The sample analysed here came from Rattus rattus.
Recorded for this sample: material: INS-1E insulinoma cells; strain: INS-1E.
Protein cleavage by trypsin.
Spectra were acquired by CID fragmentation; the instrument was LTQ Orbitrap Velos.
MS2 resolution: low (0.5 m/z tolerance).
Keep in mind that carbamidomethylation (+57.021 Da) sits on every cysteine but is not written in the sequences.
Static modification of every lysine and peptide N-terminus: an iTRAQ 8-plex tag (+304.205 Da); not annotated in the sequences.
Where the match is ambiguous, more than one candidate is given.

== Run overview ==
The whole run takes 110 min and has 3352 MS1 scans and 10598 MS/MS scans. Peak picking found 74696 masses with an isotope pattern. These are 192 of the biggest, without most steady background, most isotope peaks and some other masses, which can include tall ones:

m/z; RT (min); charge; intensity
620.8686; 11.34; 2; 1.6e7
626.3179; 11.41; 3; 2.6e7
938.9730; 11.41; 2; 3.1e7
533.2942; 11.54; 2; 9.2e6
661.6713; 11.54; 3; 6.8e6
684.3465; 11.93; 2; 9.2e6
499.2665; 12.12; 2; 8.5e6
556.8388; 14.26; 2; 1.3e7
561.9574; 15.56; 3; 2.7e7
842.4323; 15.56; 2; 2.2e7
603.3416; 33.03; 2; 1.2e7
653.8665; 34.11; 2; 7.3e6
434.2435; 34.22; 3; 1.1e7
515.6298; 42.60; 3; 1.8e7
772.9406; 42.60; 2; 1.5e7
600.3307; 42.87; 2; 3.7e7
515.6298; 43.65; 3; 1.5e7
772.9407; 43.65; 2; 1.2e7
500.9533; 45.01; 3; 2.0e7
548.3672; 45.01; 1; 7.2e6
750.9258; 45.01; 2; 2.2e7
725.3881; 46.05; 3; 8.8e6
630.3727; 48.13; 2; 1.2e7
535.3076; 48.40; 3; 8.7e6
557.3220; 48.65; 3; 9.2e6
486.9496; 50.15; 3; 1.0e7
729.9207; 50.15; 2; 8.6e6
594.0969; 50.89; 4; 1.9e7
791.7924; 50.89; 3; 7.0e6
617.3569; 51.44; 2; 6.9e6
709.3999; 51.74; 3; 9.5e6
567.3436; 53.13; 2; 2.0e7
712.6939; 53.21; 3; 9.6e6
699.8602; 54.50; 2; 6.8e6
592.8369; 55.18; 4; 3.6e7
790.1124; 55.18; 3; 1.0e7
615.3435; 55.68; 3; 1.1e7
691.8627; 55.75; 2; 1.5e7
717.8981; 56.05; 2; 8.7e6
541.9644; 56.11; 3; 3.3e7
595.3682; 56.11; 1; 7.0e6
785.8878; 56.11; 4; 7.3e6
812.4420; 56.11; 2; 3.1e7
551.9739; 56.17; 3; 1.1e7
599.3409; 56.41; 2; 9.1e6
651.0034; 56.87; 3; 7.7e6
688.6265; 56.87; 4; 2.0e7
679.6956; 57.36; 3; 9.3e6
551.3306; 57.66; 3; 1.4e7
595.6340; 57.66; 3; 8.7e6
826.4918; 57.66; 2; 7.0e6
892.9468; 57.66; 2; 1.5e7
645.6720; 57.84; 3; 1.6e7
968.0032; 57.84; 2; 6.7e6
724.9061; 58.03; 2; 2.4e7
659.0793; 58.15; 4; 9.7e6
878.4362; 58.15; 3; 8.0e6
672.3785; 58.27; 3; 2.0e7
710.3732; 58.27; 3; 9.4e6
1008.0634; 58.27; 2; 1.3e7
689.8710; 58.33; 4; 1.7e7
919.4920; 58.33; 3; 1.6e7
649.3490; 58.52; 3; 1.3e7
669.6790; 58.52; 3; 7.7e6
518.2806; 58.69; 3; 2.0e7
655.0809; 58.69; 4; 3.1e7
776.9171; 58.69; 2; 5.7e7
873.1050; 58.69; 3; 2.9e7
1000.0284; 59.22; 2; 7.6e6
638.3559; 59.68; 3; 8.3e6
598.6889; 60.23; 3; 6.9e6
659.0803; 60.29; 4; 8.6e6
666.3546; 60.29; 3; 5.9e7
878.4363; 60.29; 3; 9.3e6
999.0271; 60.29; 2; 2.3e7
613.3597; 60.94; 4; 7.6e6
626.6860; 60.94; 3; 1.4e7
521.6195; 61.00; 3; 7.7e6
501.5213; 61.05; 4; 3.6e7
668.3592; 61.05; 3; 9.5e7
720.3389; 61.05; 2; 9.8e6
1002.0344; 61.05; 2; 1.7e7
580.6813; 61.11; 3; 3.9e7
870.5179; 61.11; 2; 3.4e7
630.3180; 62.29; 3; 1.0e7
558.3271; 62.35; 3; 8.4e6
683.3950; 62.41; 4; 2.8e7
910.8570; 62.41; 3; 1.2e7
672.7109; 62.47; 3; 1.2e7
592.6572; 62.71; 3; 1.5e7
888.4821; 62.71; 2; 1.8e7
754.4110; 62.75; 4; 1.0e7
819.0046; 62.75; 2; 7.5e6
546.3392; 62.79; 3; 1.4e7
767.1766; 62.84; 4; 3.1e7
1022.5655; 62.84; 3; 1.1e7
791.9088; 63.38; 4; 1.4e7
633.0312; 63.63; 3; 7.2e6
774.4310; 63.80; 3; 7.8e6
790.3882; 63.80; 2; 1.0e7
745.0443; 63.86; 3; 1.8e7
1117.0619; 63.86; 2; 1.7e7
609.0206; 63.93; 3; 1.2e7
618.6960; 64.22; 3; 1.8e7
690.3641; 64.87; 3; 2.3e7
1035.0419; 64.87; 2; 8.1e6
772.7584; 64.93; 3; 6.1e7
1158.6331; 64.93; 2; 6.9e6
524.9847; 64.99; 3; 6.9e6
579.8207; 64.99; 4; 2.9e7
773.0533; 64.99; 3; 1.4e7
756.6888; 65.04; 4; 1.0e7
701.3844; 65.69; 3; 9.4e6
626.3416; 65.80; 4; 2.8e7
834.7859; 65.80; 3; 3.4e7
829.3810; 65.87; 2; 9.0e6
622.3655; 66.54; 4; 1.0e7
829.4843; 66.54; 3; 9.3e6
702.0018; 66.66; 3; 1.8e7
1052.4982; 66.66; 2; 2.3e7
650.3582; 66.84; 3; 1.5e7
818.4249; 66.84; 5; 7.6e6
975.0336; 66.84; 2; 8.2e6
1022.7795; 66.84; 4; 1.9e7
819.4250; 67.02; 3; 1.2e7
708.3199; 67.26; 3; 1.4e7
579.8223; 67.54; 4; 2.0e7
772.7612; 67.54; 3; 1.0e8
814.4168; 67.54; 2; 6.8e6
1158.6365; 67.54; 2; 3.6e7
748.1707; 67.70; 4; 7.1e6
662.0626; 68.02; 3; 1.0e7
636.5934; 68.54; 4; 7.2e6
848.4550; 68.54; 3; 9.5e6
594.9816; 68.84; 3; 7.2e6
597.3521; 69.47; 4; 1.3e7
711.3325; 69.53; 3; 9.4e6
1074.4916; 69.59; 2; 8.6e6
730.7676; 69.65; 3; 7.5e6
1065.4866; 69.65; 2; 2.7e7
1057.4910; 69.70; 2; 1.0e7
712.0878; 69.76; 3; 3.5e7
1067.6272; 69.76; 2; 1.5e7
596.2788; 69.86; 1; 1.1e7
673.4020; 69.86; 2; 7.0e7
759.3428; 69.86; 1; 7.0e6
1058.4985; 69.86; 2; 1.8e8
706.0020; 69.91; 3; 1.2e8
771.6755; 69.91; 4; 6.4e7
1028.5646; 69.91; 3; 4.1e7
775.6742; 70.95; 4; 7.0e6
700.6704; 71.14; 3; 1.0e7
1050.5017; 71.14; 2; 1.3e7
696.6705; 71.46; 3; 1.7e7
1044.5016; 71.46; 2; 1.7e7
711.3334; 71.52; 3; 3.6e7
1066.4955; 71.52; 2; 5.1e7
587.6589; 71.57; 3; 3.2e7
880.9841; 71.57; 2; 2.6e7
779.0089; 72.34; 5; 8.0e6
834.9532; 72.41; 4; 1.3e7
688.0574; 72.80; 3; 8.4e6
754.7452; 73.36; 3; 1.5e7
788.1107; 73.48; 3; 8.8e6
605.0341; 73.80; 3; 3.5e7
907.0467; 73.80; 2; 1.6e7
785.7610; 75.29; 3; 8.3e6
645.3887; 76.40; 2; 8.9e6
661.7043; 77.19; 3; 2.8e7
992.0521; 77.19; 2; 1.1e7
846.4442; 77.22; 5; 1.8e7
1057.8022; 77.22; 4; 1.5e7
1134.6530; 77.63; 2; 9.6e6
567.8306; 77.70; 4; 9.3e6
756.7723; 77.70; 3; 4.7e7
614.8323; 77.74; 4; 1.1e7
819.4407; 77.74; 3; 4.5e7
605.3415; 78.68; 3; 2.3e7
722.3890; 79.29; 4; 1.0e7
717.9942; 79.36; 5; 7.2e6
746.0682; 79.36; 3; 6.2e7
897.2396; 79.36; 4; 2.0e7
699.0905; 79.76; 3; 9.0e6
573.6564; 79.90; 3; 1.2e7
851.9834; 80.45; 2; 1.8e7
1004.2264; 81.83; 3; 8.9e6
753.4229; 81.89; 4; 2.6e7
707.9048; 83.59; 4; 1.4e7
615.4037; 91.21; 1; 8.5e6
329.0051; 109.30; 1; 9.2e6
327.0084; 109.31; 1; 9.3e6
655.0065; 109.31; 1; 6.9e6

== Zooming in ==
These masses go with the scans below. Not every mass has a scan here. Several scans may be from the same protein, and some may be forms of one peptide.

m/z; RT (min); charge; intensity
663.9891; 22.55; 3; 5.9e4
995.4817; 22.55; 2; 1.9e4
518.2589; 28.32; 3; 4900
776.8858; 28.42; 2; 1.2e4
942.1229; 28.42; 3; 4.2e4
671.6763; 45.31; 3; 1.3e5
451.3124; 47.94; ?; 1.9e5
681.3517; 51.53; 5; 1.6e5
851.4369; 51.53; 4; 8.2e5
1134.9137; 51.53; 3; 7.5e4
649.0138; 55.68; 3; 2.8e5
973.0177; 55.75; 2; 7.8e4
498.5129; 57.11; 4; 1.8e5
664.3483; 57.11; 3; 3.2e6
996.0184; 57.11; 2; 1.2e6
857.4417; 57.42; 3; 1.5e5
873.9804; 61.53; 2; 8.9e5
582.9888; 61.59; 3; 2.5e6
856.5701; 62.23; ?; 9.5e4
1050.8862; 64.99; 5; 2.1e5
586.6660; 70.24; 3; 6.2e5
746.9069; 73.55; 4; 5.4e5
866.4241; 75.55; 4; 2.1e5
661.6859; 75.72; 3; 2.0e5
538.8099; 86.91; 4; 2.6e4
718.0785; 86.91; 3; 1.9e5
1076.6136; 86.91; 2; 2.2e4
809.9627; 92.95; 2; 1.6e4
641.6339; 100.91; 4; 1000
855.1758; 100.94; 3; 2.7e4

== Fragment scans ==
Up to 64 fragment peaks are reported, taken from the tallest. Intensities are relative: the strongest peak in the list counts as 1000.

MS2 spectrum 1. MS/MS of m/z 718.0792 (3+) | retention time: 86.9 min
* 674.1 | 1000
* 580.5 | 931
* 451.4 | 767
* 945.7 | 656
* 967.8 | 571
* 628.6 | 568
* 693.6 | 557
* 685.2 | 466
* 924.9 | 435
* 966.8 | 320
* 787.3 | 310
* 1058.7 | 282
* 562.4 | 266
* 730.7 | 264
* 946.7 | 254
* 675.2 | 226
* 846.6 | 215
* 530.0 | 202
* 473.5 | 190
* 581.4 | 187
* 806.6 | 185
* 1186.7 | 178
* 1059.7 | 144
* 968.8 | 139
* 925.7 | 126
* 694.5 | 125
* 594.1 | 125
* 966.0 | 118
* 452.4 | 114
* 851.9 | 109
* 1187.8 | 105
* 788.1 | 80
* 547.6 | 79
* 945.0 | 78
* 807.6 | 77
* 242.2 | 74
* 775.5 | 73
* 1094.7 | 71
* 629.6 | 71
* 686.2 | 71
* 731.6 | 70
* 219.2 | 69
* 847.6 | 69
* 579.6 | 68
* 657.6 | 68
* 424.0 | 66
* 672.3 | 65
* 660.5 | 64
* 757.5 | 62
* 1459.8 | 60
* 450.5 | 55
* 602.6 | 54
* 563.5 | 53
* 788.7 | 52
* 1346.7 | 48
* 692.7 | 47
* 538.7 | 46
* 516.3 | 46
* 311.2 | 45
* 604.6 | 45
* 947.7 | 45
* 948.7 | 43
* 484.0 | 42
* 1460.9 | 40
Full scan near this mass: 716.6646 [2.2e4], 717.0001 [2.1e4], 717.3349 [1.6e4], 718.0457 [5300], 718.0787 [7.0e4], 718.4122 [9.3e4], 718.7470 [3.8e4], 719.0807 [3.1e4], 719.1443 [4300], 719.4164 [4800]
Peak assignments: 451.4 y1, 580.5 y2, 693.6 y3, 806.6 y4, 966.8 y5, 484.0 y5++, 1094.7 y6, 604.6 y7++, 660.5 b3, 775.5 b4, 846.6 b5, 945.7 b6, 473.5 b6++, 1058.7 b7, 530.0 b7++, 1186.7 b8, 594.1 b8++, 1346.7 b9, 674.1 b9++, 1459.8 b10, 730.7 b10++, 787.3 b11++, 851.9 b12++, 562.4 y2-H2O, 788.7 y4-H2O, 757.5 b4-H2O, 452.4 y1 M+1, 581.4 y2 M+1, 694.5 y3 M+1, 807.6 y4 M+1, 847.6 b5 M+1, 946.7 b6 M+1, 1059.7 b7 M+1, 1187.8 b8 M+1, 1460.9 b10 M+1
Hits:
* NQLDAVLQCLLEK	0.99
Protein: Similar to RIKEN cDNA 1810054G18 (Predicted), isoform CRA_a (Lin37, A6J9Y6, Rattus norvegicus)

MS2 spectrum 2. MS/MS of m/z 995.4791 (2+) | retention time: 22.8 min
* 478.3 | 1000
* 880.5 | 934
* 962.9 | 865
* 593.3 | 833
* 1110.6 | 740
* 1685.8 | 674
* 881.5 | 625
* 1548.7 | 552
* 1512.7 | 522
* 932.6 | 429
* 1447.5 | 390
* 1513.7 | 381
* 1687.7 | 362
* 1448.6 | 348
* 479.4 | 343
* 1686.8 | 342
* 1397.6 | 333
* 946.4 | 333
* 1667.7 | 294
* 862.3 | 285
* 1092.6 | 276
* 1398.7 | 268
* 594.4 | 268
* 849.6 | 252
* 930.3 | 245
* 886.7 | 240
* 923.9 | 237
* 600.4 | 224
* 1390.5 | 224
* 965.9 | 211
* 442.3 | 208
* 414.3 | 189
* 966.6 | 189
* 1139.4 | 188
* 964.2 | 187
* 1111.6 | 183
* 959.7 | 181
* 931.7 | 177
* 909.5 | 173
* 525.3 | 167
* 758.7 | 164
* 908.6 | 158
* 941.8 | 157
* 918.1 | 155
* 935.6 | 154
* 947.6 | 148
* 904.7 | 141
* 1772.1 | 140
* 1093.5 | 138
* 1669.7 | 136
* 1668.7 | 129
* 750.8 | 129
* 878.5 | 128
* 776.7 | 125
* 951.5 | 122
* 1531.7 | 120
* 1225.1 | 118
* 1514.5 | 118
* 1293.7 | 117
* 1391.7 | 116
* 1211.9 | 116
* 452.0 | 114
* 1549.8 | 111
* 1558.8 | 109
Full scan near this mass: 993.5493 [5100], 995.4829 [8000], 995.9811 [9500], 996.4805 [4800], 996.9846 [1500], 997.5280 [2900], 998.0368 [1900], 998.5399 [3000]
Peak assignments: 478.3 y4, 593.3 y5, 880.5 y8, 1293.7 y12, 1390.5 y13, 1447.5 y14, 1548.7 y15, 442.3 b1, 600.4 b3, 1110.6 b8, 1397.6 b11, 1512.7 b12, 908.6 b15++, 1531.7 y15-NH3, 525.3 b2-H2O, 414.3 a1, 1092.6 y10 or b8-H2O, 479.4 y4 M+1, 594.4 y5 M+1, 881.5 y8 M+1, 1111.6 b8 M+1, 1398.7 b11 M+1, 1448.6 y14 M+1, 1513.7 b12 M+1, 1549.8 y15 M+1
Hits:
* HTGPNSPDTAN(deam)DGFVR	0.99
Protein: Heterogeneous nuclear ribonucleoprotein H (Hnrnph1, Q8VHV7, Rattus norvegicus) (or a close relative)

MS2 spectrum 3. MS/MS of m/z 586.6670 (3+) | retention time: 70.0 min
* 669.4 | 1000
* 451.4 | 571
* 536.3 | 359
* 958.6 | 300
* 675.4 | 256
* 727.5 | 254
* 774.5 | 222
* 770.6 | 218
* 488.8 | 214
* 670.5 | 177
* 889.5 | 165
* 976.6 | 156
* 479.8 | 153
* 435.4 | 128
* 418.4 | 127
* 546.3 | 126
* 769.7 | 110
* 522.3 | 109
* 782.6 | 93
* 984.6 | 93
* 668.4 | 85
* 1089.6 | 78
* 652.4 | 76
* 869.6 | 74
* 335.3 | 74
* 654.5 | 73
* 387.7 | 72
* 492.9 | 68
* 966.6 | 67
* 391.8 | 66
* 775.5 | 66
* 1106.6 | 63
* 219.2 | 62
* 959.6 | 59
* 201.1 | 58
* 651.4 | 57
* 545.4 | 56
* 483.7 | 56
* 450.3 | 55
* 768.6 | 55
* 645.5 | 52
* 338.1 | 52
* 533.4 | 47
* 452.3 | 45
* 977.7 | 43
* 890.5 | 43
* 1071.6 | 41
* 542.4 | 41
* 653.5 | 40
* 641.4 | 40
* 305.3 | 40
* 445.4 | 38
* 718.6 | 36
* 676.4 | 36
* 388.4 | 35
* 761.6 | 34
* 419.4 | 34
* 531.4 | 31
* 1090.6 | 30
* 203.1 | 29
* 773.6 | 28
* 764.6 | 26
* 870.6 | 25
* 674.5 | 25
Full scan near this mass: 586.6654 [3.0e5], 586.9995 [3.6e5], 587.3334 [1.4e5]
Peak assignments: 451.4 y1, 669.4 y2, 335.3 y2++, 782.6 y3, 391.8 y3++, 869.6 y4, 435.4 y4++, 984.6 y5, 492.9 y5++, 542.4 y6++, 418.4 b1, 546.3 b2, 675.4 b3, 774.5 b4, 387.7 b4++, 889.5 b5, 445.4 b5++, 976.6 b6, 488.8 b6++, 1089.6 b7, 545.4 b7++, 654.5 b8++, 651.4 y2-H2O, 652.4 y2-NH3, 966.6 y5-H2O, 958.6 b6-H2O, 479.8 b6-H2O++, 536.3 b7-H2O++, 419.4 b1 M+1, 452.3 y1 M+1, 653.5 y2-NH3 M+1, 670.5 y2 M+1, 676.4 b3 M+1, 775.5 b4 M+1, 870.6 y4 M+1, 890.5 b5 M+1, 959.6 b6-H2O M+1, 977.7 b6 M+1, 1090.6 b7 M+1
Hits:
* LQEVDSLW(diox)K	0.90
Protein: Nucleolar protein 58 (Nop58, Q9QZ86, Rattus norvegicus)

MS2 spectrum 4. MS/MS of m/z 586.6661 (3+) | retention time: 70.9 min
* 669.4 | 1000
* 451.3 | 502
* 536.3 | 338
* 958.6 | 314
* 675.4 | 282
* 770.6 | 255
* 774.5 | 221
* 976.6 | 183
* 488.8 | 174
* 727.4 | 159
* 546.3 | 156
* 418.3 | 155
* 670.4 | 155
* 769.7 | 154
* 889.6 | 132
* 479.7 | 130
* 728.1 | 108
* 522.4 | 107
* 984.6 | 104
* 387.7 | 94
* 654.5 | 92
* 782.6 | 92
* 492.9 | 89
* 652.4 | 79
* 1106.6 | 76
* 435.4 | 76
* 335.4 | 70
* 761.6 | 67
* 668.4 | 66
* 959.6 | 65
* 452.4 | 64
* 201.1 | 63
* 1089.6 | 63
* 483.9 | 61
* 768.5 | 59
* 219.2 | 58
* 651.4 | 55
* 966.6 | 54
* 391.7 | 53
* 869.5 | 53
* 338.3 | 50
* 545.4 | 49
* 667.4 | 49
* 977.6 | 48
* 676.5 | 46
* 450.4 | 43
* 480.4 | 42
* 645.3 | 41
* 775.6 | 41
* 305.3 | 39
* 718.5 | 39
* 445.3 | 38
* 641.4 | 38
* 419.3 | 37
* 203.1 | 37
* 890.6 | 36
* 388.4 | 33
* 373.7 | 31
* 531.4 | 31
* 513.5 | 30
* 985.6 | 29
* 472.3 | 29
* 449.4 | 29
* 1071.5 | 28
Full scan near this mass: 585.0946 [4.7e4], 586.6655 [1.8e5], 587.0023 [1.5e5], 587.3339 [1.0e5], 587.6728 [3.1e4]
Same precursor as scan 3. Shared peaks include that scan's b8++, y1, y2, y3, y4, y4++, y5 and y5++.
Peak assignments: 451.3 y1, 669.4 y2, 782.6 y3, 869.5 y4, 435.4 y4++, 984.6 y5, 492.9 y5++, 418.3 b1, 546.3 b2, 675.4 b3, 774.5 b4, 387.7 b4++, 889.6 b5, 445.3 b5++, 976.6 b6, 488.8 b6++, 1089.6 b7, 545.4 b7++, 654.5 b8++, 651.4 y2-H2O, 652.4 y2-NH3, 966.6 y5-H2O, 958.6 b6-H2O, 479.7 b6-H2O++, 536.3 b7-H2O++, 645.3 b8-H2O++, 419.3 b1 M+1, 452.4 y1 M+1, 670.4 y2 M+1, 676.5 b3 M+1, 775.6 b4 M+1, 890.6 b5 M+1, 977.6 b6 M+1, 985.6 y5 M+1
Hits:
* LQEVDSLW(diox)K	0.90
Protein: Nucleolar protein 58 (Nop58, Q9QZ86, Rattus norvegicus)

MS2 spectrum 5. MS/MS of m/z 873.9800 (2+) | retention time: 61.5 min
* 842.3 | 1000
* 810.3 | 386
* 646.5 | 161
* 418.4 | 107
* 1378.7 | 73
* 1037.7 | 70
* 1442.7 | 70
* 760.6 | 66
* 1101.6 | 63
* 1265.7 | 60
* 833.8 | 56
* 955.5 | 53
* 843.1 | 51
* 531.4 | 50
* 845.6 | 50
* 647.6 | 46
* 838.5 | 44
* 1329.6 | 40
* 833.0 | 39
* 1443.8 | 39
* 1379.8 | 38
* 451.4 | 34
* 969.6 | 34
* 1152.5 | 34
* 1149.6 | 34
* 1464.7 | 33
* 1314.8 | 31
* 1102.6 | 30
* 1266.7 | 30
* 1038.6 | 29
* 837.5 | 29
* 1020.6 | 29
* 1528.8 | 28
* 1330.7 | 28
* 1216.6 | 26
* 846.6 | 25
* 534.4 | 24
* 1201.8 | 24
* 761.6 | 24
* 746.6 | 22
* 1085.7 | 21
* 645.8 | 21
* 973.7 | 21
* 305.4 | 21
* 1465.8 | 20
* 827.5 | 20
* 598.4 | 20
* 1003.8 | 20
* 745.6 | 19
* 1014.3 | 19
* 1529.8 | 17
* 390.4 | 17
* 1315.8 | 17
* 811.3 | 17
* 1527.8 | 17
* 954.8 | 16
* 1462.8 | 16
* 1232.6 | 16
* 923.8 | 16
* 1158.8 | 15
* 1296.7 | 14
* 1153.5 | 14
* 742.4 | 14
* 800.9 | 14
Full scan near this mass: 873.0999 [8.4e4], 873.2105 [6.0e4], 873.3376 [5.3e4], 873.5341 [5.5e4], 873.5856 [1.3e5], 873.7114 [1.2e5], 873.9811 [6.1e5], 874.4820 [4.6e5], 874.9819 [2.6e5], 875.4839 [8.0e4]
Peak assignments: 451.4 y1, 598.4 y2, 1101.6 y6, 1216.6 y7, 418.4 b1, 531.4 b2, 646.5 b3, 760.6 b4, 1020.6 b6, 1149.6 b7, 1296.7 b8, 969.6 y5-H2O, 390.4 a1, 845.6 a5, 647.6 b3 M+1, 761.6 b4 M+1, 1102.6 y6 M+1
Hits:
* ILDNLM(ox)EM(ox)K	0.99
Protein: Sec1 family domain-containing protein 1 (Scfd1, Q62991, Rattus norvegicus)

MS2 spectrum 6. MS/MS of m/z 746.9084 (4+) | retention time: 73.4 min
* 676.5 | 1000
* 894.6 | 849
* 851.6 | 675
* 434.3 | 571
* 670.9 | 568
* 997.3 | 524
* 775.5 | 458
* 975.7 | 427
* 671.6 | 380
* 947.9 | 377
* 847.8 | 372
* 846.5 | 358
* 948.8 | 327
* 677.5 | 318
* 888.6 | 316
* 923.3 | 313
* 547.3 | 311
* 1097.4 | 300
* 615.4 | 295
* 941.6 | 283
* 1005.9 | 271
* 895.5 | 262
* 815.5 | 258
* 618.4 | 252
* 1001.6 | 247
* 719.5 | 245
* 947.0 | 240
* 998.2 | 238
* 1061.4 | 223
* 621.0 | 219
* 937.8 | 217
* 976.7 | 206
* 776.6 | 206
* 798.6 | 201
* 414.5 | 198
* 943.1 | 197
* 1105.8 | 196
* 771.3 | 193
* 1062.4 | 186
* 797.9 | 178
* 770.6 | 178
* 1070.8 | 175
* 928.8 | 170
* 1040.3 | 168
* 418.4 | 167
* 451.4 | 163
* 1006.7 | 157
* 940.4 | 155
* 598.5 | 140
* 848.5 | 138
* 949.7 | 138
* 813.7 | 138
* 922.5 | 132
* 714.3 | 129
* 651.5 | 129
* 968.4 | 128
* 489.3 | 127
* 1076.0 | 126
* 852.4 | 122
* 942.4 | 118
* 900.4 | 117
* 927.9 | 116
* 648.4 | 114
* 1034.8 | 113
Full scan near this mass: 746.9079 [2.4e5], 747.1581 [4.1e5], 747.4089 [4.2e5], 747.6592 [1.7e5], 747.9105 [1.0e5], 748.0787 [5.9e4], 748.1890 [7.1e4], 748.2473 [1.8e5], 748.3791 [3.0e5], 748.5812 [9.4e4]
Peak assignments: 615.4 y5, 815.5 y7, 621.0 y10++, 1005.9 y18++, 670.9 y18+++, 1105.8 y20++, 434.3 b1, 547.3 b2, 676.5 b3, 775.5 b4, 846.5 b5, 677.5 b3 M+1, 776.6 b4 M+1
Hits:
* ELEVAEGGGQVELERLRAEAQQLR	0.99
Protein: Hsp90 co-chaperone Cdc37 (Cdc37, Q63692, Rattus norvegicus)

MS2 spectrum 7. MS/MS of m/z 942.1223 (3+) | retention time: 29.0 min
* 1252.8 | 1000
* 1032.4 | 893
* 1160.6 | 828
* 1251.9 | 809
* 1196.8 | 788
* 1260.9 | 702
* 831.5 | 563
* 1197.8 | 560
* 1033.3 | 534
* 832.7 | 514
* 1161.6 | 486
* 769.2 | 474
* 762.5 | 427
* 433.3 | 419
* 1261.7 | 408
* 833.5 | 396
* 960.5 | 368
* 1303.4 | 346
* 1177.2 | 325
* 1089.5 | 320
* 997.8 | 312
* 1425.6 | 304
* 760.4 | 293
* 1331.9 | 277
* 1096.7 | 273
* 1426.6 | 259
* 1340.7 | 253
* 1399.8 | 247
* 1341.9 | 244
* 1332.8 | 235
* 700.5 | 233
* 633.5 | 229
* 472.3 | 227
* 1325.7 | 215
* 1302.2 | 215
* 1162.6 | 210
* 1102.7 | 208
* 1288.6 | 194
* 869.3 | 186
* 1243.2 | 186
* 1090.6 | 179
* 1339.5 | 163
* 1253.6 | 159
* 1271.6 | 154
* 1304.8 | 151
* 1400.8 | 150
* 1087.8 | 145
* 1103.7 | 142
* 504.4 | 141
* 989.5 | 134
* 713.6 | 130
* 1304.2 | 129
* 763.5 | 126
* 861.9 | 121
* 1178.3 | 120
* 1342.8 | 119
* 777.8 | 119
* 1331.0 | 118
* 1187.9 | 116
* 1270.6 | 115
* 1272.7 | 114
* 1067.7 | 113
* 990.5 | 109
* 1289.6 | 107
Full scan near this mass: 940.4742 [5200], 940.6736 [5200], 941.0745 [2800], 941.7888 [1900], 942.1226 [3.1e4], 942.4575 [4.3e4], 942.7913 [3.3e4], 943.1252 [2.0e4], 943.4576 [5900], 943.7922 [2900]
Peak assignments: 472.3 y4, 760.4 y6, 831.5 y7, 960.5 y8, 1089.5 y9, 1160.6 y10, 1288.6 y11, 1425.6 y12, 713.6 y12++, 777.8 y13++, 861.9 y15++, 1032.4 y18++, 1096.7 y19++, 1196.8 y21++, 433.3 b1, 504.4 b2, 633.5 b3, 762.5 b4, 1102.7 b7, 1399.8 b10, 700.5 b10++, 769.2 b11++, 997.8 b15++, 1177.2 b18++, 1325.7 b21++, 1271.6 y11-NH3, 1270.6 y11-H2O or b9, 763.5 b4 M+1, 1090.6 y9 M+1, 1103.7 b7 M+1, 1161.6 y10 M+1, 1272.7 y11-NH3 M+1, 1289.6 y11 M+1, 1400.8 b10 M+1, 1426.6 y12 M+1
Hits:
* QAEEARLPAEHQAEEACQPAER	0.99
Protein: Lipopolysaccharide-responsive and beige-like anchor protein (Lrba, A0A0G2JYR4, Rattus norvegicus)

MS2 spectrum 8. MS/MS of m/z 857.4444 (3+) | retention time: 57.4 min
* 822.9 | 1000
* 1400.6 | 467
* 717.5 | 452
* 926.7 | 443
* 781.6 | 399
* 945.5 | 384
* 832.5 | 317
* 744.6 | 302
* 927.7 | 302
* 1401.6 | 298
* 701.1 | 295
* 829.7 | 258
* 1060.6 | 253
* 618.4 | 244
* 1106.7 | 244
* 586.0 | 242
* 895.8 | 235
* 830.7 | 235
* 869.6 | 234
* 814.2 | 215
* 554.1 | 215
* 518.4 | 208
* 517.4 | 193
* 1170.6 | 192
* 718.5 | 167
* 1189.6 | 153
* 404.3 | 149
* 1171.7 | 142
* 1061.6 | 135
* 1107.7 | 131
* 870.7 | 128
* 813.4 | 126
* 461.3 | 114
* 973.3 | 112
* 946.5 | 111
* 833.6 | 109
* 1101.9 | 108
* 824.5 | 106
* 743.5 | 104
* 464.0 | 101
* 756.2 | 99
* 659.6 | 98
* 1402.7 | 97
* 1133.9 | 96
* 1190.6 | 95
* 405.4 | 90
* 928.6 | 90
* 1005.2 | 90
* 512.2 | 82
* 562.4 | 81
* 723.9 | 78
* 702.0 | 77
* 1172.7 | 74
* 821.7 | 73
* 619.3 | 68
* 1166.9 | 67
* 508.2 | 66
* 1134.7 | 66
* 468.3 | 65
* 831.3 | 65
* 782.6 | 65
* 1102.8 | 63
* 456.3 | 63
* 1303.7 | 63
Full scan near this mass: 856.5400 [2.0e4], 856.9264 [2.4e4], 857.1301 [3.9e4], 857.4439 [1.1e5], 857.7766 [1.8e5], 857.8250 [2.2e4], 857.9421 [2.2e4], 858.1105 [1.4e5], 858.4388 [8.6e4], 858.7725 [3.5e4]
Peak assignments: 618.4 y5, 717.5 y6, 832.5 y7, 945.5 y8, 1060.6 y9, 1189.6 y10, 1303.7 y11, 1400.6 y12, 701.1 y12++, 822.9 y14++, 1005.2 y18++, 461.3 b1, 562.4 b2, 659.6 b3, 869.6 b5, 926.7 b6, 464.0 b6++, 1170.6 b8, 586.0 b8++, 756.2 b11++, 813.4 b12++, 619.3 y5 M+1, 718.5 y6 M+1, 833.6 y7 M+1, 870.7 b5 M+1, 946.5 y8 M+1, 1061.6 y9 M+1, 1171.7 b8 M+1, 1190.6 y10 M+1, 1401.6 y12 M+1
Hits:
* RTPPLGPM(ox)PNEDIDVSNLER	0.99
Protein: Large ribosomal subunit protein mL38 (Mrpl38, Q5PQN9, Rattus norvegicus)

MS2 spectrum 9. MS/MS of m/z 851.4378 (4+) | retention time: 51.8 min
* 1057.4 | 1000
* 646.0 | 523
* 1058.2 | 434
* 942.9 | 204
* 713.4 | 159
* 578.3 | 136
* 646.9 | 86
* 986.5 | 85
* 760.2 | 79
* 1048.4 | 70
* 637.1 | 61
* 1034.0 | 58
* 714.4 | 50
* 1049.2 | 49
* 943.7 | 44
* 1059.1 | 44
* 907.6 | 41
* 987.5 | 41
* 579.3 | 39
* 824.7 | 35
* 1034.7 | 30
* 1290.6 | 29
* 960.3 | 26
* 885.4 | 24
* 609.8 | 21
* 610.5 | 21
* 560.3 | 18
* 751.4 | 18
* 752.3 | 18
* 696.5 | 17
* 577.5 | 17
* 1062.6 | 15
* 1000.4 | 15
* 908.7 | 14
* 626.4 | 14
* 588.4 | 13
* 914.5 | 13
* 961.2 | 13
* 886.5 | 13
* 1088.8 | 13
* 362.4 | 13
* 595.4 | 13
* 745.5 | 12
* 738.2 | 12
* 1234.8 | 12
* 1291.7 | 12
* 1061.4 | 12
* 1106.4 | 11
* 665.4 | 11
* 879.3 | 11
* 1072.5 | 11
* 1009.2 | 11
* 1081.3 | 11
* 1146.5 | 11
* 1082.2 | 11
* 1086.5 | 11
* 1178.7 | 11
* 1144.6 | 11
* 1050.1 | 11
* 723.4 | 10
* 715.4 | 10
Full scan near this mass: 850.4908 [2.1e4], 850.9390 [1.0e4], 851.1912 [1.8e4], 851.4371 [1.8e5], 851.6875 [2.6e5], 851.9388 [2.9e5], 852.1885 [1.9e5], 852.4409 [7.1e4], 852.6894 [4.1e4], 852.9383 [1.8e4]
Peak assignments: 610.5 y5, 907.6 y8, 760.2 y14++, 824.7 y15++, 960.3 y18++, 1057.4 y20++, 578.3 b3, 1290.6 b10, 646.0 b10++, 942.9 b16++ or y27+++, 579.3 b3 M+1, 908.7 y8 M+1, 1291.7 b10 M+1
Hits:
* TGDSPAGREDPPAAEEQRGAAQPSLPQLPR	0.90
Protein: Proline rich transmembrane protein 1B (Prrt1b, M0RCN8, Rattus norvegicus)

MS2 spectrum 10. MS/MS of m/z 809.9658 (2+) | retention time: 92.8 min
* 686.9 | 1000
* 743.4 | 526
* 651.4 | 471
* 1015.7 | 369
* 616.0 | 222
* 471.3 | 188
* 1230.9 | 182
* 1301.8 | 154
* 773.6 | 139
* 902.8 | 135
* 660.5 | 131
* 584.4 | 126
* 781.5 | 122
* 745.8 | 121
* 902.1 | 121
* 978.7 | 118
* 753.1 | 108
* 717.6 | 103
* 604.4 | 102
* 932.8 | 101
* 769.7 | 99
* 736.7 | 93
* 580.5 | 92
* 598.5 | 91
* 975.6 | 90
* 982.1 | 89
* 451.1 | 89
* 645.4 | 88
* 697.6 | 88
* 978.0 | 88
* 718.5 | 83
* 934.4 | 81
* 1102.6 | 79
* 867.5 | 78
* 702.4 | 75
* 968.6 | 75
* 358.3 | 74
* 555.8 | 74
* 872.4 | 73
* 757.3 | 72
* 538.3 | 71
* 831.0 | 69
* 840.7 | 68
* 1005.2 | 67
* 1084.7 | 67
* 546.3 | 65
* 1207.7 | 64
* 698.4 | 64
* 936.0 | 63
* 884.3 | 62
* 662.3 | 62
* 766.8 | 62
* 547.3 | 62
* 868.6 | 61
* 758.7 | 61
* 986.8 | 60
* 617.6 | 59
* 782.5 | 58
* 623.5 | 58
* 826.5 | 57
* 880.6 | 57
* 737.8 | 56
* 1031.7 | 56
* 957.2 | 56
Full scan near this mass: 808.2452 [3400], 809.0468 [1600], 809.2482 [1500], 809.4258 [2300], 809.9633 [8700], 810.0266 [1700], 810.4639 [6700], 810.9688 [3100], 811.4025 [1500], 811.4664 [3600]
Peak assignments: 604.4 y7, 717.6 y8, 660.5 b3, 902.8 b5, 1015.7 b6, 1102.6 b7, 1230.9 b9, 1301.8 b10, 1084.7 b7-H2O
Hits:
* ELIEIISGAAALD	0.90
Protein: ATP synthase F(1) complex subunit gamma, mitochondrial (Atp5f1c, P35435, Rattus norvegicus)

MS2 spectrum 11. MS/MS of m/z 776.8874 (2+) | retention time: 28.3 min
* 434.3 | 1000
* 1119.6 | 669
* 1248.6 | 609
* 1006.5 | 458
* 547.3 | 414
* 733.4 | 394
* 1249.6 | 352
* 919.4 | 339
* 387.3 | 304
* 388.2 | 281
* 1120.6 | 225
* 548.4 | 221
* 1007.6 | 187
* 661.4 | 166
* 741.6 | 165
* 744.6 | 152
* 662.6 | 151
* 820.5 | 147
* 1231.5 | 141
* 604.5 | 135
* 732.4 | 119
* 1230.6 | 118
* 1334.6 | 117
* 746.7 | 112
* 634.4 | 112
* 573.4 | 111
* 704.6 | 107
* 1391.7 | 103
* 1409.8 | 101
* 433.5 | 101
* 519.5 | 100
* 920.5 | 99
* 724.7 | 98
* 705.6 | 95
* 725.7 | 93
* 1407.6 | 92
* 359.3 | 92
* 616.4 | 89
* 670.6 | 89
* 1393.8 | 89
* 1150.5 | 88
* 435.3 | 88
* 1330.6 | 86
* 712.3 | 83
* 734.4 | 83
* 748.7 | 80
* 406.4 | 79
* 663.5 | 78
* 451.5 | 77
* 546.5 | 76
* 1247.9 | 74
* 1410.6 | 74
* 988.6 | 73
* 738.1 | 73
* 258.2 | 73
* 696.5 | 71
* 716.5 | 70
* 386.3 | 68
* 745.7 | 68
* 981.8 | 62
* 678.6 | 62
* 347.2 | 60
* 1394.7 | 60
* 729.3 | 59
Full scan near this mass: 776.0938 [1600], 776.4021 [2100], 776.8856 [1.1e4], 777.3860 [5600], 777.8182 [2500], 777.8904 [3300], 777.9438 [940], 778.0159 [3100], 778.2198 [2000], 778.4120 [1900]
Peak assignments: 573.4 y5, 733.4 y6, 919.4 y8, 1006.5 y9, 1119.6 y10, 434.3 b1, 547.3 b2, 634.4 b3, 820.5 b5, 1150.5 b8, 386.3 y3-NH3, 716.5 y6-NH3, 988.6 y9-H2O, 616.4 b3-H2O, 406.4 a1, 519.5 a2, 435.3 b1 M+1, 734.4 y6 M+1, 920.5 y8 M+1, 1007.6 y9 M+1, 1120.6 y10 M+1
Hits:
* ELSGECGLNNR	0.99
Protein: Tuberin (Tsc2, P49816, Rattus norvegicus)

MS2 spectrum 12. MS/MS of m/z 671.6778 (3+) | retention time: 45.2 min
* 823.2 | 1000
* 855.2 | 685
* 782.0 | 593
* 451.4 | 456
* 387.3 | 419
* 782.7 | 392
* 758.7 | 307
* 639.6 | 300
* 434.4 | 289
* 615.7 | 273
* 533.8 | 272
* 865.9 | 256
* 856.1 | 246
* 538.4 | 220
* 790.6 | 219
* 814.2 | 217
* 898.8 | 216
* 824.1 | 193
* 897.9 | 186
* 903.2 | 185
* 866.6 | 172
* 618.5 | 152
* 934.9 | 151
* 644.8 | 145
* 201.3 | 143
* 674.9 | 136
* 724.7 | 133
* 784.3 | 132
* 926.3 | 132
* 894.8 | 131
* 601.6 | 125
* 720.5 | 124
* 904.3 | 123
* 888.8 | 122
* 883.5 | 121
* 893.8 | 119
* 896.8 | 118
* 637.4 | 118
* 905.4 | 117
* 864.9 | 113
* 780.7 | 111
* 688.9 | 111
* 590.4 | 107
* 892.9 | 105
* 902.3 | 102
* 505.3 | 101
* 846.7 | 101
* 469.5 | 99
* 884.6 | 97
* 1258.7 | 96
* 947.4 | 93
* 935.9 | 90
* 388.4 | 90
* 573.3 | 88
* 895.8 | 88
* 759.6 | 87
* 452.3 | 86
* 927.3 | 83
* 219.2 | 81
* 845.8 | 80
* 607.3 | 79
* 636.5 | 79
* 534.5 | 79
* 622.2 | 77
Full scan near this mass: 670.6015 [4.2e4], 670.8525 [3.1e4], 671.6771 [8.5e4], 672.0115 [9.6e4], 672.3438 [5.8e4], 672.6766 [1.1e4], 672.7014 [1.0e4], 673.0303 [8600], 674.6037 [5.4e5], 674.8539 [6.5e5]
Peak assignments: 451.4 y3, 637.4 y5, 784.3 y6, 947.4 y7, 790.6 y10++, 434.4 b1, 505.3 b2, 469.5 b3++, 533.8 b4++, 615.7 b5++, 688.9 b6++, 724.7 b7++, 782.0 b8++, 855.2 b9++, 607.3 b5-NH3++, 846.7 b9-H2O++, 452.3 y3 M+1
Hits:
* EAKEYFADM(ox)ER	0.99
Protein: DNA topoisomerase 2 (Top2b, A0A8I5Y7L4, Rattus norvegicus)

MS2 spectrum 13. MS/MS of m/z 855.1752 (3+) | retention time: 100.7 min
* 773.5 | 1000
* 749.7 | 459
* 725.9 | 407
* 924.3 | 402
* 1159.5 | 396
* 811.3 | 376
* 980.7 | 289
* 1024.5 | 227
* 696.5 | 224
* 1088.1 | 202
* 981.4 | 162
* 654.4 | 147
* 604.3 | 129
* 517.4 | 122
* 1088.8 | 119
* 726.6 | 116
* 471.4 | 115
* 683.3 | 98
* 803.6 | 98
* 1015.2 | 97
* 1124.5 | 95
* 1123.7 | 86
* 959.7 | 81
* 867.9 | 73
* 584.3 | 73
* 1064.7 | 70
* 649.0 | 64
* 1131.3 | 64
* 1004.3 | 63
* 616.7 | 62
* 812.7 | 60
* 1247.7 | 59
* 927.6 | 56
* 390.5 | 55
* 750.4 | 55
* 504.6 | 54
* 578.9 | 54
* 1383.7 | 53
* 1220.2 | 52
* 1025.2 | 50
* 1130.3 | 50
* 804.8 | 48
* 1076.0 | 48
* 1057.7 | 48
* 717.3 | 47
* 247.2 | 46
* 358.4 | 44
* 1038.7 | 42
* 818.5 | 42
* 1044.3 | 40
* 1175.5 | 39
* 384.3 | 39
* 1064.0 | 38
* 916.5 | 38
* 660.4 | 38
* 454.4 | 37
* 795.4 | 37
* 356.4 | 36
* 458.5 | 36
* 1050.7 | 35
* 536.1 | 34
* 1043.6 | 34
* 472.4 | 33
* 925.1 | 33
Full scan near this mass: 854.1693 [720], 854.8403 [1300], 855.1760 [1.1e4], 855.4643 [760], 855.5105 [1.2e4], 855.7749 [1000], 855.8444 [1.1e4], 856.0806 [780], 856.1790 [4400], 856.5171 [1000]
Peak assignments: 247.2 y2, 517.4 y6, 604.3 y7, 717.3 y8, 959.7 y10, 981.4 y16++, 867.9 b10++, 924.3 b11++, 980.7 b12++, 1024.5 b13++, 1088.1 b15++, 1123.7 b16++, 1159.5 b17++, 471.4 y10-H2O++, 1015.2 b13-H2O++
Hits:
* QAVITKELIEIISGAAALD	0.98
Protein: ATP synthase F(1) complex subunit gamma, mitochondrial (Atp5f1c, P35435, Rattus norvegicus)

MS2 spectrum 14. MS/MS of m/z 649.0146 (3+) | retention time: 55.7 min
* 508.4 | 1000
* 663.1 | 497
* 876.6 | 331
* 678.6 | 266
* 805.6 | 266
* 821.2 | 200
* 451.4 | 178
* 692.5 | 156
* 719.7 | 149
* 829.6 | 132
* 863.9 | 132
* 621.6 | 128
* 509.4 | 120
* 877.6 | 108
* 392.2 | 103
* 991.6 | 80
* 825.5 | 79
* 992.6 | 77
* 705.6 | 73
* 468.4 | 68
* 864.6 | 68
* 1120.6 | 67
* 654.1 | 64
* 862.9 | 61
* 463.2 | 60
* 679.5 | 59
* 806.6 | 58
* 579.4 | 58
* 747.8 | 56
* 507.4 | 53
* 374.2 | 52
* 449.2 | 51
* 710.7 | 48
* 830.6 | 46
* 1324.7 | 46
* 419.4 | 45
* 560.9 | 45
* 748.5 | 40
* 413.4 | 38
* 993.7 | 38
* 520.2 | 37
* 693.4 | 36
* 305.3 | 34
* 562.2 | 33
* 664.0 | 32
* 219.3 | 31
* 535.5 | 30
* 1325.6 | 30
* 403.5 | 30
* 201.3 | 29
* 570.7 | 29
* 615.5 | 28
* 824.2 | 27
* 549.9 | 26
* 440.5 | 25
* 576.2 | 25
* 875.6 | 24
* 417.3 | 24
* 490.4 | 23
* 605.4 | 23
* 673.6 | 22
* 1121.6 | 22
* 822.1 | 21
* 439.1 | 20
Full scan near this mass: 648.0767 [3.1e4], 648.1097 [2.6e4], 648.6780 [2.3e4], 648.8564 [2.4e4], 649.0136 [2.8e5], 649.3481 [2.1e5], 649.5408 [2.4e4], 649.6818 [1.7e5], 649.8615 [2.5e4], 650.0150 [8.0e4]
Peak assignments: 451.4 y1, 508.4 y2, 621.6 y3, 678.6 y4, 825.5 y5, 413.4 y5++, 535.5 y7++, 419.4 b1, 579.4 b2, 692.5 b3, 805.6 b4, 876.6 b5, 991.6 b6, 1120.6 b7, 560.9 b7++, 1324.7 b9, 663.1 b9++, 719.7 b10++, 490.4 y2-H2O, 509.4 y2 M+1, 679.5 y4 M+1, 693.4 b3 M+1, 806.6 b4 M+1, 877.6 b5 M+1, 1121.6 b7 M+1, 1325.6 b9 M+1
Hits:
* NCILADEM(ox)GLGK	0.99
Protein: Chromodomain-helicase-DNA-binding protein 6 (Chd6, D3ZA12, Rattus norvegicus) (or a close relative)

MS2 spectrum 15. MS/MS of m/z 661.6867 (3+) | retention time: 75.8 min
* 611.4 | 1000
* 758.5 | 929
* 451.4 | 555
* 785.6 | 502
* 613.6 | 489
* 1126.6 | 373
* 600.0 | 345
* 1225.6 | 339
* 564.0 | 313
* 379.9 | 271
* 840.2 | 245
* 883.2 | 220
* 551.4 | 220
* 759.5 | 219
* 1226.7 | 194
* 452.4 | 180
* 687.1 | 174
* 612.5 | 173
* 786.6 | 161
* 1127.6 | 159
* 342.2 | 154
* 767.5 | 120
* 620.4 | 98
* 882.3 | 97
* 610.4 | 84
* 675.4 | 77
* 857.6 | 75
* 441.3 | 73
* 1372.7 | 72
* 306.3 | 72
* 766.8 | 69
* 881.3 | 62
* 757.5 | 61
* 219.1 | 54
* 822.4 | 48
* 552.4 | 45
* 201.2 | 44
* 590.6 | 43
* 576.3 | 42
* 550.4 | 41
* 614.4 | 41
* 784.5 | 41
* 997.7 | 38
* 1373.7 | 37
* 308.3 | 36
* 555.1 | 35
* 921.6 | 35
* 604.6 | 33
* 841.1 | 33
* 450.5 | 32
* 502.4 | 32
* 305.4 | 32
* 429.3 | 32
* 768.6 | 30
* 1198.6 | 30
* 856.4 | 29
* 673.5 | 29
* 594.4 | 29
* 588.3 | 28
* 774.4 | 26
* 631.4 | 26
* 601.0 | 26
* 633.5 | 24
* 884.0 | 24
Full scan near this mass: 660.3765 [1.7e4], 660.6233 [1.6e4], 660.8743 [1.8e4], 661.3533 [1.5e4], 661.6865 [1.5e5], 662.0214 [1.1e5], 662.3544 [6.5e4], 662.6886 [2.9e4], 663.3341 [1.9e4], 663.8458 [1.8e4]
Peak assignments: 451.4 y1, 611.4 y2, 306.3 y2++, 758.5 y3, 379.9 y3++, 857.6 y4, 429.3 y4++, 1198.6 y7, 600.0 y7++, 673.5 y8++, 785.6 b4, 997.7 b6, 1126.6 b7, 564.0 b7++, 1225.6 b8, 613.6 b8++, 1372.7 b9, 687.1 b9++, 594.4 y2-NH3, 620.4 b3-H2O, 767.5 b4-H2O, 610.4 a3, 551.4 b2 or y6++, 612.5 y2 M+1, 759.5 y3 M+1, 768.6 b4-H2O M+1, 786.6 b4 M+1, 1127.6 b7 M+1, 1226.7 b8 M+1, 1373.7 b9 M+1
Hits:
* FVSFPDEVFCK	0.99
Protein: Transcription termination factor 3, mitochondrial (Mterf3, Q6P6Q6, Rattus norvegicus)

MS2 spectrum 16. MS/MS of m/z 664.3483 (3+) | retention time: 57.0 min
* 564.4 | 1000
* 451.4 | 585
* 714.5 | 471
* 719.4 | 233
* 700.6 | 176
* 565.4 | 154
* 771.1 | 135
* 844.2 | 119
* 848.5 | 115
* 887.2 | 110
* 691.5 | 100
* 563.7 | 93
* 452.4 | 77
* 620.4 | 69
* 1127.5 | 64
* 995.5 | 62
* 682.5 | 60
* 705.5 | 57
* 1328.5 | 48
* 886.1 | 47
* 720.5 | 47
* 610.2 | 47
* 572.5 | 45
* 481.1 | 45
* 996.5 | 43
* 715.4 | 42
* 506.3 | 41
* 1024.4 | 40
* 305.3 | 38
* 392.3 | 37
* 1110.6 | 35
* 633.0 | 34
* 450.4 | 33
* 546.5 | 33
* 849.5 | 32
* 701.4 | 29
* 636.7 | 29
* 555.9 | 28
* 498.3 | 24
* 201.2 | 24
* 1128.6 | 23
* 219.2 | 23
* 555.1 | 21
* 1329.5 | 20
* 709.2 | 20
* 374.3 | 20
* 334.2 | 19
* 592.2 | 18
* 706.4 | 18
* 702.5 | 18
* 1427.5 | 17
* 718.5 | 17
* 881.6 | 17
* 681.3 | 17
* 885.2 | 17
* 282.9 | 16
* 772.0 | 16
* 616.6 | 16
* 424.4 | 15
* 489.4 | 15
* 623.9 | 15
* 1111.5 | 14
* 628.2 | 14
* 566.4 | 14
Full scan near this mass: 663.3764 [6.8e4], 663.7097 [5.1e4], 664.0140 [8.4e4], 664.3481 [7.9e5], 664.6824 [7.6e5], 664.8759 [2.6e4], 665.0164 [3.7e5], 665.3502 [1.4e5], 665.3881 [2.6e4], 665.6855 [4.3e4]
Peak assignments: 451.4 y1, 564.4 y2, 881.6 y4, 572.5 y6++, 392.3 b1, 506.3 b2, 620.4 b3, 719.4 b4, 848.5 b5, 995.5 b6, 498.3 b6++, 1110.6 b7, 555.9 b7++, 1328.5 b8, 714.5 b9++, 771.1 b10++, 705.5 b9-H2O++, 691.5 a4, 563.7 y6-H2O++ or y6-NH3++, 452.4 y1 M+1, 565.4 y2 M+1, 720.5 b4 M+1, 849.5 b5 M+1, 1111.5 b7 M+1, 1329.5 b8 M+1
Hits:
* SNNVEM(ox)DW(diox)VLK	0.90
Protein: Heterogeneous nuclear ribonucleoprotein H (Hnrnph1, Q8VHV7, Rattus norvegicus)

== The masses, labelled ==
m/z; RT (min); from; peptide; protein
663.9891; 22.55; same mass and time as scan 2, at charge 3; HTGPNSPDTAN(deam)DGFVR; Hnrnph1 (or a close relative)
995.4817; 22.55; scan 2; HTGPNSPDTAN(deam)DGFVR; Hnrnph1 (or a close relative)
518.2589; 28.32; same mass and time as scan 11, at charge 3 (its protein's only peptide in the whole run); ELSGECGLNNR; Tsc2 (rests on one peptide)
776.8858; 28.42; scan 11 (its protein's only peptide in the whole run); ELSGECGLNNR; Tsc2 (rests on one peptide)
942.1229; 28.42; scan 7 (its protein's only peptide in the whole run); QAEEARLPAEHQAEEACQPAER; Lrba (rests on one peptide)
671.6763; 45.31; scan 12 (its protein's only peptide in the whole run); EAKEYFADM(ox)ER; Top2b (rests on one peptide)
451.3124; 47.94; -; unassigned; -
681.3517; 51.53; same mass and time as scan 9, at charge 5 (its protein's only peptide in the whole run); TGDSPAGREDPPAAEEQRGAAQPSLPQLPR; Prrt1b (rests on one peptide)
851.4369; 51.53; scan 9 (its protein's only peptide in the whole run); TGDSPAGREDPPAAEEQRGAAQPSLPQLPR; Prrt1b (rests on one peptide)
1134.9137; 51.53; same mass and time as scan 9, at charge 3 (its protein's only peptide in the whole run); TGDSPAGREDPPAAEEQRGAAQPSLPQLPR; Prrt1b (rests on one peptide)
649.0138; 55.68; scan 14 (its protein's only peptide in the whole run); NCILADEM(ox)GLGK; Chd6 (or a close relative) (rests on one peptide)
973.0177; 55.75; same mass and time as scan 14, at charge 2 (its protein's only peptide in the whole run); NCILADEM(ox)GLGK; Chd6 (or a close relative) (rests on one peptide)
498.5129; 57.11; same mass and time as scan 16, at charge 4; SNNVEM(ox)DW(diox)VLK; Hnrnph1
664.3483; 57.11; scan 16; SNNVEM(ox)DW(diox)VLK; Hnrnph1
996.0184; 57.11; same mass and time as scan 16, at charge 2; SNNVEM(ox)DW(diox)VLK; Hnrnph1
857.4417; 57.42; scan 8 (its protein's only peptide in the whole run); RTPPLGPM(ox)PNEDIDVSNLER; Mrpl38 (rests on one peptide)
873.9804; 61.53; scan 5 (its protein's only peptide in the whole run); ILDNLM(ox)EM(ox)K; Scfd1 (rests on one peptide)
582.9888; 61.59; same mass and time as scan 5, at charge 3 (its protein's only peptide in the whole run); ILDNLM(ox)EM(ox)K; Scfd1 (rests on one peptide)
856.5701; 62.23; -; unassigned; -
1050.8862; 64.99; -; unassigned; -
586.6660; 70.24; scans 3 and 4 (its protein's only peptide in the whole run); LQEVDSLW(diox)K; Nop58 (rests on one peptide)
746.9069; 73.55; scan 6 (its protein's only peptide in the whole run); ELEVAEGGGQVELERLRAEAQQLR; Cdc37 (rests on one peptide)
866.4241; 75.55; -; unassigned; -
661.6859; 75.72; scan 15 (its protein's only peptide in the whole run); FVSFPDEVFCK; Mterf3 (rests on one peptide)
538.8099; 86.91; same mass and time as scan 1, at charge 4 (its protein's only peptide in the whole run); NQLDAVLQCLLEK; Lin37 (rests on one peptide)
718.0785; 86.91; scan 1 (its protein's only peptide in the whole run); NQLDAVLQCLLEK; Lin37 (rests on one peptide)
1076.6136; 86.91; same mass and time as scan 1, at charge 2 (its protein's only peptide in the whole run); NQLDAVLQCLLEK; Lin37 (rests on one peptide)
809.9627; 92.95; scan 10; ELIEIISGAAALD; Atp5f1c
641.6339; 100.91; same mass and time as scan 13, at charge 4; QAVITKELIEIISGAAALD; Atp5f1c
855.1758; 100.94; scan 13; QAVITKELIEIISGAAALD; Atp5f1c

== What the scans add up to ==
- Scans 2 and 16: 2 peptides of Heterogeneous nuclear ribonucleoprotein H (Hnrnph1, Q8VHV7, Rattus norvegicus). These scans cover residues 88-114 of its 449 residues. 1 of the peptides could also come from a close relative.
- Scans 10 and 13: 2 peptides of ATP synthase F(1) complex subunit gamma, mitochondrial (Atp5f1c, P35435, Rattus norvegicus). These scans cover residues 255-273 of its 273 residues.